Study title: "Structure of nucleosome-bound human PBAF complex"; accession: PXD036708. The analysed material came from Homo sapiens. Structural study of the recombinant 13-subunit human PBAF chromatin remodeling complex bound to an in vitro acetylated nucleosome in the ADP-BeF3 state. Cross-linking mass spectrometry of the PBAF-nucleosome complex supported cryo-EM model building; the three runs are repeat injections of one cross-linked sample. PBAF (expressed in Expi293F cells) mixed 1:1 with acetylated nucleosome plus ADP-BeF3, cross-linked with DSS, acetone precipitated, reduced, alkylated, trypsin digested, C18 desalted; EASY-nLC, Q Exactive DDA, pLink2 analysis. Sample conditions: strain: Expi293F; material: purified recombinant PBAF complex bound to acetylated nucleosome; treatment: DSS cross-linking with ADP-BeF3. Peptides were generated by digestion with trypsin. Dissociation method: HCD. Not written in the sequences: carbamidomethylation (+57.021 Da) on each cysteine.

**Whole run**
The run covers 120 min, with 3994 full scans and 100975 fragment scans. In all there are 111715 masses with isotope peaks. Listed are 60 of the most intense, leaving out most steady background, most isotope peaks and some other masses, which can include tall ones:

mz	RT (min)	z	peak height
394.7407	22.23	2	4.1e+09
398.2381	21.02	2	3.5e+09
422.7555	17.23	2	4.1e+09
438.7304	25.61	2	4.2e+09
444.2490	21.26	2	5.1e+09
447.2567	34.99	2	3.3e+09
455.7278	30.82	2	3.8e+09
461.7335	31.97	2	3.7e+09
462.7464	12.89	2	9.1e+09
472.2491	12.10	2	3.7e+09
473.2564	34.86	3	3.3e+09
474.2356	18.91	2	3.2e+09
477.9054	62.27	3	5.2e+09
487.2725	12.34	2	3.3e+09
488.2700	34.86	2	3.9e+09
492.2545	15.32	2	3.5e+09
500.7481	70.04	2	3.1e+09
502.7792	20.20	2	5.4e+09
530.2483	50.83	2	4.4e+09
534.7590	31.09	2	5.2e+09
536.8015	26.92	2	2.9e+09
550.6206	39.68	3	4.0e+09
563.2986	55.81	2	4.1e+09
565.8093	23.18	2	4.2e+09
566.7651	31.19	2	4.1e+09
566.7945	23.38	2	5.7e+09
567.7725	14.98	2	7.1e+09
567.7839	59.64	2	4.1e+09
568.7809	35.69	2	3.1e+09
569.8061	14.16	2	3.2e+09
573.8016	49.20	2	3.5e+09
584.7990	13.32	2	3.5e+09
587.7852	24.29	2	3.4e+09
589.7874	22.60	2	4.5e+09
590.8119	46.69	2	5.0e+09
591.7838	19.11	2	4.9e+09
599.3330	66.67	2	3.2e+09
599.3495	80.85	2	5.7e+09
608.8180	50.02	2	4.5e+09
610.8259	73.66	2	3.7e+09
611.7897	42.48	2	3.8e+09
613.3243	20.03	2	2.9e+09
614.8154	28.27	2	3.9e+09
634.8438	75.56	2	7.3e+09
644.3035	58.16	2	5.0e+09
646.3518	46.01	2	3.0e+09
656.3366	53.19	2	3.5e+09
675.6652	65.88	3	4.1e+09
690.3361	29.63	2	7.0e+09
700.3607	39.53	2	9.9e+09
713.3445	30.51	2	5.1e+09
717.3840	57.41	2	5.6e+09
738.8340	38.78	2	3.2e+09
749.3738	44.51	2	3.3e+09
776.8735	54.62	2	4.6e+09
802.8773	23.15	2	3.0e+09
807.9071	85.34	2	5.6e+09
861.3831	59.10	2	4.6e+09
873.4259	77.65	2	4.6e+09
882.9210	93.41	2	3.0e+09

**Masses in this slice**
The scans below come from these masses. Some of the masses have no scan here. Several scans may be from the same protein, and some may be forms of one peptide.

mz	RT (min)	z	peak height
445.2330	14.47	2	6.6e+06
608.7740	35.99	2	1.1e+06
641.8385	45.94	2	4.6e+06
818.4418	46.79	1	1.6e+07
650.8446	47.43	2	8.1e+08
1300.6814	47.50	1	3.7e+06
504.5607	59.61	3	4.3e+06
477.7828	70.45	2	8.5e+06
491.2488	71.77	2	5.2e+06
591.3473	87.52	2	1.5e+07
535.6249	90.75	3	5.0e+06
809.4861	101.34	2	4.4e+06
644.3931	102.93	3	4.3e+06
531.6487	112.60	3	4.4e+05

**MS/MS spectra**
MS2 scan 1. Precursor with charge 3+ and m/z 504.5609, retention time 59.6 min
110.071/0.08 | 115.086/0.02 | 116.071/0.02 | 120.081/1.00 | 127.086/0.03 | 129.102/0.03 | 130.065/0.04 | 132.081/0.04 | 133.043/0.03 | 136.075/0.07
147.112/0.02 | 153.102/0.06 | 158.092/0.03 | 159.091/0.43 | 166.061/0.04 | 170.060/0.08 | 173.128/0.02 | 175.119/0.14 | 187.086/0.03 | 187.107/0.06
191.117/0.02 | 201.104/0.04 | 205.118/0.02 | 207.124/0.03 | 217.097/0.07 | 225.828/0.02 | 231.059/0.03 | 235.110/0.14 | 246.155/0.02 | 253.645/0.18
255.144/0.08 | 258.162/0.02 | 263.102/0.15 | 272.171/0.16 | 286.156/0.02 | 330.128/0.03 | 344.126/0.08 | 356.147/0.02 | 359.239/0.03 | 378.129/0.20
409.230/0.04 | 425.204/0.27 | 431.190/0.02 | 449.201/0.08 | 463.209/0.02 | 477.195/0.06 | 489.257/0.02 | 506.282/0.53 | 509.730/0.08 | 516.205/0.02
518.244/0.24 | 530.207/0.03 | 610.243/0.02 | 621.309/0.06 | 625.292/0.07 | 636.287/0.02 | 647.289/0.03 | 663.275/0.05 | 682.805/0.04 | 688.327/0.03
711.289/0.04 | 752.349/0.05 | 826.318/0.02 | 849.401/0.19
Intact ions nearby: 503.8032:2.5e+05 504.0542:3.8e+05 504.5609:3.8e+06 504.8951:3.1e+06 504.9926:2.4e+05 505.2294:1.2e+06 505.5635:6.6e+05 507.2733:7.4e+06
ID: FDDVWPMDPHPR
Estimated probability: 99%
Explained peaks: 175.12 y1+; 272.17 y2+; 409.23 y3+; 205.12 y3++; 506.28 y4+; 253.65 y4++; 621.31 y5+; 752.35 y6+; 849.40 y7+; 425.20 y7++; 518.24 y8++; 625.29 y10++; 682.81 y11++; 263.10 b2+; 378.13 b3+; 477.20 b4+; 663.28 b5+; 158.09 y1-NH3+; 255.14 y2-NH3+; 489.26 y4-NH3+; 509.73 y8-NH3++; 235.11 a2+; 449.20 a4+; 231.06 internal DD; 258.16 internal VW-CO; 286.16 internal VW; 330.13 internal DDV; 344.13 internal PMD; 516.21 internal DDVW; 530.21 internal WPMD; 110.07 H immonium; 120.08 F immonium; 159.09 W immonium

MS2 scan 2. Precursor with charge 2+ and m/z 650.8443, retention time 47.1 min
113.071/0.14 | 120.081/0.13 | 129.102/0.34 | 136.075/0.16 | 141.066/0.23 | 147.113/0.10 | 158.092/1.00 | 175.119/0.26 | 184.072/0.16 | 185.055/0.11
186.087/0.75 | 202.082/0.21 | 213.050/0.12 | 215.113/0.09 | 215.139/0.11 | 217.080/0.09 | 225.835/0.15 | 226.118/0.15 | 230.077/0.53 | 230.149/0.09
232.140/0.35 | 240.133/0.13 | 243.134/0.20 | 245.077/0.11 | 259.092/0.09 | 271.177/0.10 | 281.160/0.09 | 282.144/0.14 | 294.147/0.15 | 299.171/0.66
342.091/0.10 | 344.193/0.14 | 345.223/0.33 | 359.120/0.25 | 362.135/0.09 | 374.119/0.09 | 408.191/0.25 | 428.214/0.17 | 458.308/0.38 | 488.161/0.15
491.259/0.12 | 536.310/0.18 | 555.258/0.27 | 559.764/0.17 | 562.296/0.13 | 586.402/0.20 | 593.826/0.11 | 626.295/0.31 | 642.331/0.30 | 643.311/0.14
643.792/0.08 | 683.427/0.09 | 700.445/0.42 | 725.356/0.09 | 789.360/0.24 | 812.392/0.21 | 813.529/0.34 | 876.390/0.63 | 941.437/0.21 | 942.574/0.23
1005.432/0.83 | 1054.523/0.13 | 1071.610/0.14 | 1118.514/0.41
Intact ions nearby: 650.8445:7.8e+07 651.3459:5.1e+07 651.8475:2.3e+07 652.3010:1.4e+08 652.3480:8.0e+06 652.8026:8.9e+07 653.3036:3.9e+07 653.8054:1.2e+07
ID: NDEELNKLLGR
Estimated probability: 99%
Explained peaks: 175.12 y1+; 232.14 y2+; 345.22 y3+; 458.31 y4+; 586.40 y5+; 700.45 y6+; 813.53 y7+; 942.57 y8+; 1071.61 y9+; 536.31 y9++; 593.83 y10++; 230.08 b2+; 359.12 b3+; 488.16 b4+; 158.09 y1-NH3+; 215.11 y2-NH3+; 213.05 b2-NH3+; 342.09 b3-NH3+; 202.08 a2+; 642.33 precursor-NH3++; 374.12 internal DEE

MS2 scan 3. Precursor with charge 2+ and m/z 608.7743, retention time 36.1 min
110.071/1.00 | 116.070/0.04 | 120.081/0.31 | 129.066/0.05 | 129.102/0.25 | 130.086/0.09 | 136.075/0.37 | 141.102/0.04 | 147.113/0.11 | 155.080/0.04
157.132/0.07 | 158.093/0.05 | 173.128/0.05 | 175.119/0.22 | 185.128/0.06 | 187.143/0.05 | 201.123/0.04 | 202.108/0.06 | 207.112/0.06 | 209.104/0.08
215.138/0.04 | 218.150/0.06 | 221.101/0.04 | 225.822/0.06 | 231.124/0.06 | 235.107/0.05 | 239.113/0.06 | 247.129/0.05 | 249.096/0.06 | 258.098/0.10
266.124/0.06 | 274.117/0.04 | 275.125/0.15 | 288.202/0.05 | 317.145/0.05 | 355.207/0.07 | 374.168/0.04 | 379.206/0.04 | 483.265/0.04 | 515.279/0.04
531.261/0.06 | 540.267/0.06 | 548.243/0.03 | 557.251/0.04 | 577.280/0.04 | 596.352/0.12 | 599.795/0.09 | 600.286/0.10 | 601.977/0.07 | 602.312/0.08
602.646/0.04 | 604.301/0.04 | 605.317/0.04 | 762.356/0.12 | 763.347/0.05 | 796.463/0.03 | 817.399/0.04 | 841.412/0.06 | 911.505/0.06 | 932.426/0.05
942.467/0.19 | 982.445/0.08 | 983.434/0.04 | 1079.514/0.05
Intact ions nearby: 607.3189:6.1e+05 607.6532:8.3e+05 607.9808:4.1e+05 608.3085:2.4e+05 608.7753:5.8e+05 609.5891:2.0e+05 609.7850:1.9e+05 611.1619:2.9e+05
ID: FSGYGQLCER
Estimated probability: 90%
Explained peaks: 175.12 y1+; 577.28 y4+; 762.36 y6+; 982.45 y8+; 235.11 b2+; 158.09 y1-NH3+; 274.12 b3-H2O+; 207.11 a2+; 120.08 F immonium; 136.08 Y immonium

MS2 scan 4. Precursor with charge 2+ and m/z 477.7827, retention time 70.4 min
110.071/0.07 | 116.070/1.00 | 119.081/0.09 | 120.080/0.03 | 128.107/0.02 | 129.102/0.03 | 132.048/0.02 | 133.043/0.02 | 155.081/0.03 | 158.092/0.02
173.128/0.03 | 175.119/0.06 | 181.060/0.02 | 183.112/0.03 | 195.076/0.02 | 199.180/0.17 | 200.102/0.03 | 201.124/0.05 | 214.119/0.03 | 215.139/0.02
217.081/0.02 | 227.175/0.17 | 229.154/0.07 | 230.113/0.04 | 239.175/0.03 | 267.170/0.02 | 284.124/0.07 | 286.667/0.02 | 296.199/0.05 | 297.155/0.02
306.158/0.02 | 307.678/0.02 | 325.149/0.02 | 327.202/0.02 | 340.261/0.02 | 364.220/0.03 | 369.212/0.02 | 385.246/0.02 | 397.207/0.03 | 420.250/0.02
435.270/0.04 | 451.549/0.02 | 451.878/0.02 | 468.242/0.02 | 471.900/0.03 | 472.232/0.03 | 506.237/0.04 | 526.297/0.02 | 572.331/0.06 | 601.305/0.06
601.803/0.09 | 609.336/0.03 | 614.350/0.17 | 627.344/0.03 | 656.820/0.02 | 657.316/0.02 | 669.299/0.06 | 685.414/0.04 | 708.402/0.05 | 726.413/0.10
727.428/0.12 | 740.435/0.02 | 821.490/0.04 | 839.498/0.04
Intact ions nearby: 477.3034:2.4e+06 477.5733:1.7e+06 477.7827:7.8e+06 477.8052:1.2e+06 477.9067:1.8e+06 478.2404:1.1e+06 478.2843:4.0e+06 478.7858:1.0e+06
ID: VTIAQGGVLP
Estimated probability: 99%
Explained peaks: 116.07 y1+; 229.15 y2+; 201.12 b2+; 385.25 b4+; 627.34 b7+; 726.41 b8+; 839.50 b9+; 183.11 b2-H2O+; 296.20 b3-H2O+; 609.34 b7-H2O+; 708.40 b8-H2O+; 821.49 b9-H2O+; 173.13 a2+; 200.10 internal AQ; 214.12 internal GGV; 215.14 internal TI; 327.20 internal GGVL

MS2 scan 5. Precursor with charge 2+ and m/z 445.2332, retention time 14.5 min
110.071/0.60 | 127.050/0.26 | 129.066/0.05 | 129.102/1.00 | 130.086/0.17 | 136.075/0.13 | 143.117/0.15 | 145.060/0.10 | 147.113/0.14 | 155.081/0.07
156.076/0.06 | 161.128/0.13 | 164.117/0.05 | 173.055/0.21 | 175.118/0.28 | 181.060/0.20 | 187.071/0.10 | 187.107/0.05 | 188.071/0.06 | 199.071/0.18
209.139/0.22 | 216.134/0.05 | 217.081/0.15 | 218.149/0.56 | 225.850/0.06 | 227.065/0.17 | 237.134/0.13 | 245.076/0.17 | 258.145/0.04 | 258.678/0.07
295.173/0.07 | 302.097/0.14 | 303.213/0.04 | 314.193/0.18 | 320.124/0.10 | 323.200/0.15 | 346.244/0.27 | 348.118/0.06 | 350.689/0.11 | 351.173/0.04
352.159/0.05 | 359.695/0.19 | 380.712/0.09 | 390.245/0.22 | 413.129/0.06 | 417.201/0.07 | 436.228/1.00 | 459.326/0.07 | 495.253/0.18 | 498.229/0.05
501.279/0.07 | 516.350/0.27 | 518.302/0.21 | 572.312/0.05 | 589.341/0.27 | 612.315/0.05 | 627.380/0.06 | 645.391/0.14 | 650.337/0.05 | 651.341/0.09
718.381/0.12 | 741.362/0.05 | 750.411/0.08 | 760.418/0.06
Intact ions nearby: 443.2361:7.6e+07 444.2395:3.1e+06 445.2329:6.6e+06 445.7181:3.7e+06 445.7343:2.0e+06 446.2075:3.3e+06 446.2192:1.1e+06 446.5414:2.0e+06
ID: EDGEKLAK
Estimated probability: 98%
Explained peaks: 147.11 y1+; 218.15 y2+; 459.33 y4+; 645.39 y6+; 323.20 y6++; 760.42 y7+; 380.71 y7++; 245.08 b2+; 302.10 b3+; 129.10 y1-H2O+; 130.09 y1-NH3+; 627.38 y6-H2O+; 314.19 y6-H2O++; 227.07 b2-H2O+; 413.13 b4-H2O+; 217.08 a2+; 436.23 precursor-H2O++

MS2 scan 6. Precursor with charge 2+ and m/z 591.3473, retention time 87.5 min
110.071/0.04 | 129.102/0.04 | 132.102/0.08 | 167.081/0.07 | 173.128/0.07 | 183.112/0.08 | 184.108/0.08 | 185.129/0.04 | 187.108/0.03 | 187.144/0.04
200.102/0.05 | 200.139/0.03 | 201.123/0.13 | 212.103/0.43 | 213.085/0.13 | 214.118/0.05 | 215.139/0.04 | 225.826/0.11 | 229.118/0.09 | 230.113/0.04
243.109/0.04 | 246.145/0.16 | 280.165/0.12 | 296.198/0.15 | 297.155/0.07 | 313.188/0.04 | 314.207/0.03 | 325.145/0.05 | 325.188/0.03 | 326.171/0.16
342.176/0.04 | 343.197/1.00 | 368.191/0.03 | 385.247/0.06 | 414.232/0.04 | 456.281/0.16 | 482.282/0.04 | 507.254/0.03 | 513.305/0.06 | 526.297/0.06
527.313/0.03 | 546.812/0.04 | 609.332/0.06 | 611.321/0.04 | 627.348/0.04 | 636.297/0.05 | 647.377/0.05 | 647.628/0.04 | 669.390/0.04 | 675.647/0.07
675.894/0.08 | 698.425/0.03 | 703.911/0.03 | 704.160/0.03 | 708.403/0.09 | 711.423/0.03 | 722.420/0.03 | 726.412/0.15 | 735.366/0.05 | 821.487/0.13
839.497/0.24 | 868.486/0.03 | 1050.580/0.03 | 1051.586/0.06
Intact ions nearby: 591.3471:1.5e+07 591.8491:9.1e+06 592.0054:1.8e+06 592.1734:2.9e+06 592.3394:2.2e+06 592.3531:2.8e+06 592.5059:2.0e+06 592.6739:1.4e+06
Compared with scan 4, this peptide measures about 227.13 Da heavier. Shared peaks include that scan's b2+, b4+, b7+, b8+ and b9+. Moved by the same mass: scan 4's y1+ to 343.20 (y3+ here), y2+ to 456.28 (y4+ here).
ID: VTIAQGGVLPNI
Estimated probability: 99%
Explained peaks: 132.10 y1+; 246.15 y2+; 343.20 y3+; 456.28 y4+; 669.39 y7+; 868.49 y9+; 201.12 b2+; 314.21 b3+; 385.25 b4+; 513.31 b5+; 627.35 b7+; 726.41 b8+; 839.50 b9+; 229.12 y2-NH3+; 325.19 y3-H2O+; 326.17 y3-NH3+; 183.11 b2-H2O+; 296.20 b3-H2O+; 609.33 b7-H2O+; 708.40 b8-H2O+; 821.49 b9-H2O+; 173.13 a2+; 184.11 internal PN-CO; 185.13 internal IA; 187.14 internal TI-CO; 200.10 internal AQ; 212.10 internal PN; 214.12 internal GGV; 215.14 internal TI; 243.11 internal QGG; 313.19 internal IAQ; 342.18 internal QGGV; 414.23 internal TIAQ

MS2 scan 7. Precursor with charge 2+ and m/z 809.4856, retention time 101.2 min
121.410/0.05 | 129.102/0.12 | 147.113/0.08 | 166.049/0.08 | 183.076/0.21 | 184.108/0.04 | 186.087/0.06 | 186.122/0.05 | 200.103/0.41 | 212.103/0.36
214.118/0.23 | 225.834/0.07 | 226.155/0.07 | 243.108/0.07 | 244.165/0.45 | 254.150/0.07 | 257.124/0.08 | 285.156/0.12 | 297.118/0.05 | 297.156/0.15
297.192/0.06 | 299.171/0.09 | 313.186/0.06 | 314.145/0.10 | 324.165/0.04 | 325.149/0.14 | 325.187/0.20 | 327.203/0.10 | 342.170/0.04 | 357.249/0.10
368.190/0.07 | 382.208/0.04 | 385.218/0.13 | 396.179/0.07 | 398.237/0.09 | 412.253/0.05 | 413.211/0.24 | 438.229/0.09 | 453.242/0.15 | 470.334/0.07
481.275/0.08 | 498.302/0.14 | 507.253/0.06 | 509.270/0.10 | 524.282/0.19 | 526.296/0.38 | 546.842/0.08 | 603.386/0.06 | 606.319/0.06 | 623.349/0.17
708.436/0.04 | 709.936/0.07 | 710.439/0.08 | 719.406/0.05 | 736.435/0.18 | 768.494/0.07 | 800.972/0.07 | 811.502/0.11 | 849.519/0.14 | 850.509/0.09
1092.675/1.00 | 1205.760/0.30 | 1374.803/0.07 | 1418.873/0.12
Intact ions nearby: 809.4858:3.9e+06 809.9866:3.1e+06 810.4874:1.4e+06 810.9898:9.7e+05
ID: AQGGVLPNIQAVLLPK
Estimated probability: 99%
Explained peaks: 147.11 y1+; 244.17 y2+; 357.25 y3+; 470.33 y4+; 768.49 y7+; 1092.68 y10+; 546.84 y10++; 1205.76 y11+; 603.39 y11++; 1418.87 y14+; 709.94 y14++; 200.10 b2+; 257.12 b3+; 314.15 b4+; 413.21 b5+; 526.30 b6+; 623.35 b7+; 1374.80 b14+; 129.10 y1-H2O+; 226.16 y2-H2O+; 183.08 b2-NH3+; 297.12 b4-NH3+; 509.27 b6-NH3+; 606.32 b7-NH3+; 385.22 a5+; 498.30 a6+; 800.97 precursor-NH3++; 184.11 internal PN-CO; 186.09 internal QG; 212.10 internal PN; 214.12 internal GGV; 243.11 internal QGG; 299.17 internal QAV; 313.19 internal IQA; 325.19 internal LPN; 327.20 internal GGVL; 412.25 internal IQAV; 453.24 internal PNIQ; 524.28 internal PNIQA; 710.44 y14++ 13C

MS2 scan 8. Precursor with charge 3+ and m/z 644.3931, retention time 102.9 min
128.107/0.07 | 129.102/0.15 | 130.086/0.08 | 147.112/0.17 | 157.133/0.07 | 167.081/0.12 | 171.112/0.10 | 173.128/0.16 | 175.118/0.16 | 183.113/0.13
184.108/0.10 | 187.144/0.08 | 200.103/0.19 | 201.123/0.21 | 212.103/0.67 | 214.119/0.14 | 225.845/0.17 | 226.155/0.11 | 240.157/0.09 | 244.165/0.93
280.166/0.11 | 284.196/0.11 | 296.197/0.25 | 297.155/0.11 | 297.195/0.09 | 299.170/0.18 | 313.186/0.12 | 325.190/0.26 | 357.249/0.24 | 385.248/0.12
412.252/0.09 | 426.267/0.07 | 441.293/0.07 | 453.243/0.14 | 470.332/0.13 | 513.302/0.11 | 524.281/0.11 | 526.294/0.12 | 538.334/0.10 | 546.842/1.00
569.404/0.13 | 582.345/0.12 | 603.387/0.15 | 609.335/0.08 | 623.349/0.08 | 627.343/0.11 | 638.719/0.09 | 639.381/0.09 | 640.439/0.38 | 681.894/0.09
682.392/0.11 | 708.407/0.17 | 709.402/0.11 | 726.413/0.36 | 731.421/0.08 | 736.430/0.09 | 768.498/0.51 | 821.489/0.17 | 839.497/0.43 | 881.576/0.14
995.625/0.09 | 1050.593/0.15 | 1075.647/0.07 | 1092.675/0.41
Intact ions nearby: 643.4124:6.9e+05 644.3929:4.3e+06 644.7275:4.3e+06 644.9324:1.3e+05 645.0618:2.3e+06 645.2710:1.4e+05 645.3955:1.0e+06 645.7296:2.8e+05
Relative to scan 7, this peptide measures about 313.20 Da heavier. Recurring here: scan 7's y1+, y2+, y3+, y4+, y7+, y10+, y10++ and y11++. Shifted by that mass: that scan's b2+ to 513.30 (b5+ here), b4+ to 627.34 (b7+ here), b5+ to 726.41 (b8+ here), b6+ to 839.50 (b9+ here).
ID: VTIAQGGVLPNIQAVLLPK
Estimated probability: 99%
Explained peaks: 147.11 y1+; 244.17 y2+; 357.25 y3+; 470.33 y4+; 569.40 y5+; 640.44 y6+; 768.50 y7+; 881.58 y8+; 441.29 y8++; 995.63 y9+; 1092.68 y10+; 546.84 y10++; 603.39 y11++; 201.12 b2+; 385.25 b4+; 513.30 b5+; 627.34 b7+; 726.41 b8+; 839.50 b9+; 1050.59 b11+; 129.10 y1-H2O+; 130.09 y1-NH3+; 226.16 y2-H2O+; 1075.65 y10-NH3+; 183.11 b2-H2O+; 296.20 b3-H2O+; 609.34 b7-H2O+; 708.41 b8-H2O+; 821.49 b9-H2O+; 173.13 a2+; 638.72 precursor-NH3+++; 171.11 internal AV; 184.11 internal PN-CO; 200.10 internal AQ; 212.10 internal PN; 214.12 internal GGV; 284.20 internal AVL; 299.17 internal QAV; 313.19 internal IAQ; 325.19 internal LPN; 412.25 internal IQAV; 453.24 internal PNIQ; 524.28 internal PNIQA; 623.35 internal PNIQAV

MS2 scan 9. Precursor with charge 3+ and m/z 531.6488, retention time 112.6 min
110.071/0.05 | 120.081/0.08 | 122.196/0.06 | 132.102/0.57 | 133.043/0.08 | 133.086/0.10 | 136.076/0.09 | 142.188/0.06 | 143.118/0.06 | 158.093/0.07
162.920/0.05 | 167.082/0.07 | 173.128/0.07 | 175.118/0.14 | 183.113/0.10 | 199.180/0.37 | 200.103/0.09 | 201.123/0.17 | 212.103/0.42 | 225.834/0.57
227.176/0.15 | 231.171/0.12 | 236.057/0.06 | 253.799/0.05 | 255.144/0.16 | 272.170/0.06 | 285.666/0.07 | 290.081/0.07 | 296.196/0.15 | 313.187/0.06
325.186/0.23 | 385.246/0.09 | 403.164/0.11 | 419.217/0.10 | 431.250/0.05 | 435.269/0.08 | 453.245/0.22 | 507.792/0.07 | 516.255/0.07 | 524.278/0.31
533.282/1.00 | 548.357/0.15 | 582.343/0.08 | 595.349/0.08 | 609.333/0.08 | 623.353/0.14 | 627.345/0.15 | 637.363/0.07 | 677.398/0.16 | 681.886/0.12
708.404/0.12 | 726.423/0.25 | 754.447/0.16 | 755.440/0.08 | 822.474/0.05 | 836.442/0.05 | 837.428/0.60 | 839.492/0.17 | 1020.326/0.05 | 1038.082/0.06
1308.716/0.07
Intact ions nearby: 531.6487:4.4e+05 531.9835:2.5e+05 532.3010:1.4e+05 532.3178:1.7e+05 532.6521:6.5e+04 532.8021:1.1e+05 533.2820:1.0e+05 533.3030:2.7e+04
Compared with scan 8, the neutral mass is about 338.23 Da lighter. Recurring here: that scan's b2+, b4+, b7+, b8+ and b9+. Moved by the same mass: that scan's y4+ to 132.10 (y1+ here), y5+ to 231.17 (y2+ here), y10+ to 754.45 (y7+ here).
ID: VTIAQGGVLPNIQAVL
Estimated probability: 90%
Explained peaks: 132.10 y1+; 231.17 y2+; 754.45 y7+; 201.12 b2+; 385.25 b4+; 627.35 b7+; 726.42 b8+; 839.49 b9+; 183.11 b2-H2O+; 296.20 b3-H2O+; 609.33 b7-H2O+; 708.40 b8-H2O+; 822.47 b9-NH3+; 173.13 a2+; 313.19 internal IAQ; 325.19 internal LPN; 453.25 internal PNIQ; 623.35 internal PNIQAV

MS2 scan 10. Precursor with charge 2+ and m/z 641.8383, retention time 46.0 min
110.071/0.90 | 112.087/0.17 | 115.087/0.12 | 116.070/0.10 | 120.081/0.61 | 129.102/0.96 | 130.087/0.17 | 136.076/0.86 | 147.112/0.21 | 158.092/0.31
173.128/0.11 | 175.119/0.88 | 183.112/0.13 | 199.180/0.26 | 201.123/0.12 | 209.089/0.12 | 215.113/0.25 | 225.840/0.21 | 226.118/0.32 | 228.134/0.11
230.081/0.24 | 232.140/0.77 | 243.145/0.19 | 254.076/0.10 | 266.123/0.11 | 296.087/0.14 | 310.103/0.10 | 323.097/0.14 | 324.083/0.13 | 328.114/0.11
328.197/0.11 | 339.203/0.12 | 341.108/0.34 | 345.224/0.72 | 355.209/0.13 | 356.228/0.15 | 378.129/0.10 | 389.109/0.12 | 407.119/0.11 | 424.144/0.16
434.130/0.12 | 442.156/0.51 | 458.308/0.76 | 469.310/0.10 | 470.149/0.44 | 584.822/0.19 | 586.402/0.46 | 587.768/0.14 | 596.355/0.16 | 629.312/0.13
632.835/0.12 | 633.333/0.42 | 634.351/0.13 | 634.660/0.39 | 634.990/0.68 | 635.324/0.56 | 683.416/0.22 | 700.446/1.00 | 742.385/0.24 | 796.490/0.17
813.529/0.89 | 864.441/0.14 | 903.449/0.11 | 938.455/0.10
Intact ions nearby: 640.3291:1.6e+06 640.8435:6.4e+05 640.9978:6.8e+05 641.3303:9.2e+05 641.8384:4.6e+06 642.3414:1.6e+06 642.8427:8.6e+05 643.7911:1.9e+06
Against scan 2, the neutral mass is about 18.01 Da lighter. The peaks in common include scan 2's y1+, y2+, y3+, y4+, y5+, y6+ and y7+. Moved by the same mass, divided by the ion's charge: scan 2's b3+ to 341.11, b4+ to 470.15, y10++ to 584.82.
ID: NDE[Dehydrated]ELNKLLGR
Estimated probability: 70%
Competing matches: ND[Dehydrated]EELNKLLGR (20%)
The peaks do not settle the modification site.
Explained peaks, assuming the first: 175.12 y1+; 232.14 y2+; 345.22 y3+; 458.31 y4+; 586.40 y5+; 700.45 y6+; 813.53 y7+; 584.82 y10++; 341.11 b3+; 470.15 b4+; 938.46 b8+; 158.09 y1-NH3+; 215.11 y2-NH3+; 328.20 y3-NH3+; 683.42 y6-NH3+; 323.10 b3-H2O+; 324.08 b3-NH3+; 442.16 a4+; 632.84 precursor-H2O++; 633.33 precursor-NH3++; 228.13 internal LN; 243.15 internal NK; 356.23 internal LNK; 469.31 internal LNKL; 112.09 R-NH3 immonium

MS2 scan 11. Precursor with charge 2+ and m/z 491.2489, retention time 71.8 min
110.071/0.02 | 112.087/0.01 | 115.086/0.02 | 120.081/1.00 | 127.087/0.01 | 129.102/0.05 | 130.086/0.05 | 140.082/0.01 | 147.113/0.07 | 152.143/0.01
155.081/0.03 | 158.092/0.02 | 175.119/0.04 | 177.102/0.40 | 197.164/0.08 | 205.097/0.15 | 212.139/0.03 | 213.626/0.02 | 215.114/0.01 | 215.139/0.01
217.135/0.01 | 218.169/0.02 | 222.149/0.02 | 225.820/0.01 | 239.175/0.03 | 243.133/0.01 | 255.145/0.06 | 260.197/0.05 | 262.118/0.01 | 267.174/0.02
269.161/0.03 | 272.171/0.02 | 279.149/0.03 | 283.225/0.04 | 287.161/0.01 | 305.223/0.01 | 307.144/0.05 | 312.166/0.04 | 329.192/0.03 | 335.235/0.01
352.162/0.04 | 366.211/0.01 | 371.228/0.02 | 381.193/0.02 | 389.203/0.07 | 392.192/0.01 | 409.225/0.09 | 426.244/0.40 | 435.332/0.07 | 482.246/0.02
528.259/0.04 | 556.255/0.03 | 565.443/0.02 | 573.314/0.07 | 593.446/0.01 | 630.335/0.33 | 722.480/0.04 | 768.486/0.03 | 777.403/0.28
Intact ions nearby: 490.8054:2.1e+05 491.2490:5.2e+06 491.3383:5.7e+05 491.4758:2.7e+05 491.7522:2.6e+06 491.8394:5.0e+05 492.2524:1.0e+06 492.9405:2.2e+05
ID: GFFGFPGPR
Estimated probability: 99%
Explained peaks: 175.12 y1+; 272.17 y2+; 329.19 y3+; 426.24 y4+; 213.63 y4++; 573.31 y5+; 287.16 y5++; 630.34 y6+; 777.40 y7+; 389.20 y7++; 205.10 b2+; 352.16 b3+; 556.26 b5+; 158.09 y1-NH3+; 255.15 y2-NH3+; 312.17 y3-NH3+; 177.10 a2+; 528.26 a5+; 482.25 precursor-H2O++; 127.09 internal PG-CO; 155.08 internal PG; 112.09 R-NH3 immonium; 120.08 F immonium

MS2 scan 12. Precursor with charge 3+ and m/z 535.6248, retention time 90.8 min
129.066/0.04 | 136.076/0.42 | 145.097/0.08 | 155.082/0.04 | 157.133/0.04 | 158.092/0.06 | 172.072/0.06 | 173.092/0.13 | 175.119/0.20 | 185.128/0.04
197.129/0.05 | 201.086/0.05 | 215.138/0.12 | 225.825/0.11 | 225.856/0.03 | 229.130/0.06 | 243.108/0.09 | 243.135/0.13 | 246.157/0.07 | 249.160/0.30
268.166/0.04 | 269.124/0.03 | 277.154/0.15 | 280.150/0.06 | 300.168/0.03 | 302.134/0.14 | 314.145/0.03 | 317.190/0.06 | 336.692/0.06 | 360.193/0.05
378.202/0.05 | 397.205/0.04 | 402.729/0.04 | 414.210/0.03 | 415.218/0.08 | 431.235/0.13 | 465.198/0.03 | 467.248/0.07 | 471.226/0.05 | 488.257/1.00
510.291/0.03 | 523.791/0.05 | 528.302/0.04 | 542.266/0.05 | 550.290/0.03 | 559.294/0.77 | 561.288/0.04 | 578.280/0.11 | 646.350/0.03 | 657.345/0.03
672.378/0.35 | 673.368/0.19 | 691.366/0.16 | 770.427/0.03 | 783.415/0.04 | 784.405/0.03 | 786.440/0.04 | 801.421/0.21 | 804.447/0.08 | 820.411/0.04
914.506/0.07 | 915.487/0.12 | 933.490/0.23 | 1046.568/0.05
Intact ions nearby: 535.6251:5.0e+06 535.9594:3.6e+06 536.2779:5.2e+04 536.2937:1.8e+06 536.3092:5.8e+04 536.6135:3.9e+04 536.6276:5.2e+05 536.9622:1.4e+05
ID: YLTAEILELAGNAAR
Estimated probability: 99%
Explained peaks: 175.12 y1+; 246.16 y2+; 317.19 y3+; 431.24 y4+; 488.26 y5+; 559.29 y6+; 280.15 y6++; 672.38 y7+; 336.69 y7++; 801.42 y8+; 914.51 y9+; 277.15 b2+; 378.20 b3+; 578.28 b5+; 691.37 b6+; 804.45 b7+; 933.49 b8+; 1046.57 b9+; 158.09 y1-NH3+; 229.13 y2-NH3+; 300.17 y3-NH3+; 414.21 y4-NH3+; 471.23 y5-NH3+; 542.27 y6-NH3+; 783.42 y8-H2O+; 360.19 b3-H2O+; 786.44 b7-H2O+; 915.49 b8-H2O+; 249.16 a2+; 550.29 a5+; 129.07 internal AG; 145.10 internal TA-CO; 155.08 internal TA-H2O; 157.13 internal LA-CO; 172.07 internal GN; 173.09 internal TA; 185.13 internal LA; 197.13 internal LT-H2O; 201.09 internal AE; 215.14 internal LT; 243.11 internal AGN; 243.14 internal EI; 302.13 internal TAE; 314.15 internal AGNA; 415.22 internal LTAE; 136.08 Y immonium

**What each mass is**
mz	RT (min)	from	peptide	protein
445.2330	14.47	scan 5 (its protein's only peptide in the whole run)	EDGEKLAK	RAB26 (rests on one peptide)
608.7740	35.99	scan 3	FSGYGQLCER	RMND5A
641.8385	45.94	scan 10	NDE[Dehydrated]ELNKLLGR (site uncertain)	H2AC6 (or a close relative)
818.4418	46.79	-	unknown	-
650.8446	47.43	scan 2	NDEELNKLLGR	H2AC6 (or a close relative)
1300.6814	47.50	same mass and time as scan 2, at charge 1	NDEELNKLLGR	H2AC6 (or a close relative)
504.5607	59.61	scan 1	FDDVWPMDPHPR	HAX1
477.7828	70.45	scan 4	VTIAQGGVLP	H2AC6 (or a close relative)
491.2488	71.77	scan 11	GFFGFPGPR	HAX1
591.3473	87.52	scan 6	VTIAQGGVLPNI	H2AC6 (or a close relative)
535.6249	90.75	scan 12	YLTAEILELAGNAAR	H2AC6 (or a close relative)
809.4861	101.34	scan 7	AQGGVLPNIQAVLLPK	H2AC6 (or a close relative)
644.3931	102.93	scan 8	VTIAQGGVLPNIQAVLLPK	H2AC6 (or a close relative)
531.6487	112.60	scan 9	VTIAQGGVLPNIQAVL	H2AC6 (or a close relative)

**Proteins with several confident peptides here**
- Scans 1 and 11: 2 peptides of HCLS1-associated protein X-1 (HAX1, O00165). These scans cover residues 9-17 and 169-180 of its 279 residues.
- Scans 2, 4, 6, 7, 8, 9, 10 and 12: 7 peptides of Histone H2A type 1-C (H2AC6, Q93077). These scans cover residues 58-72 and 90-119 of its 130 residues. Each could also come from a close relative.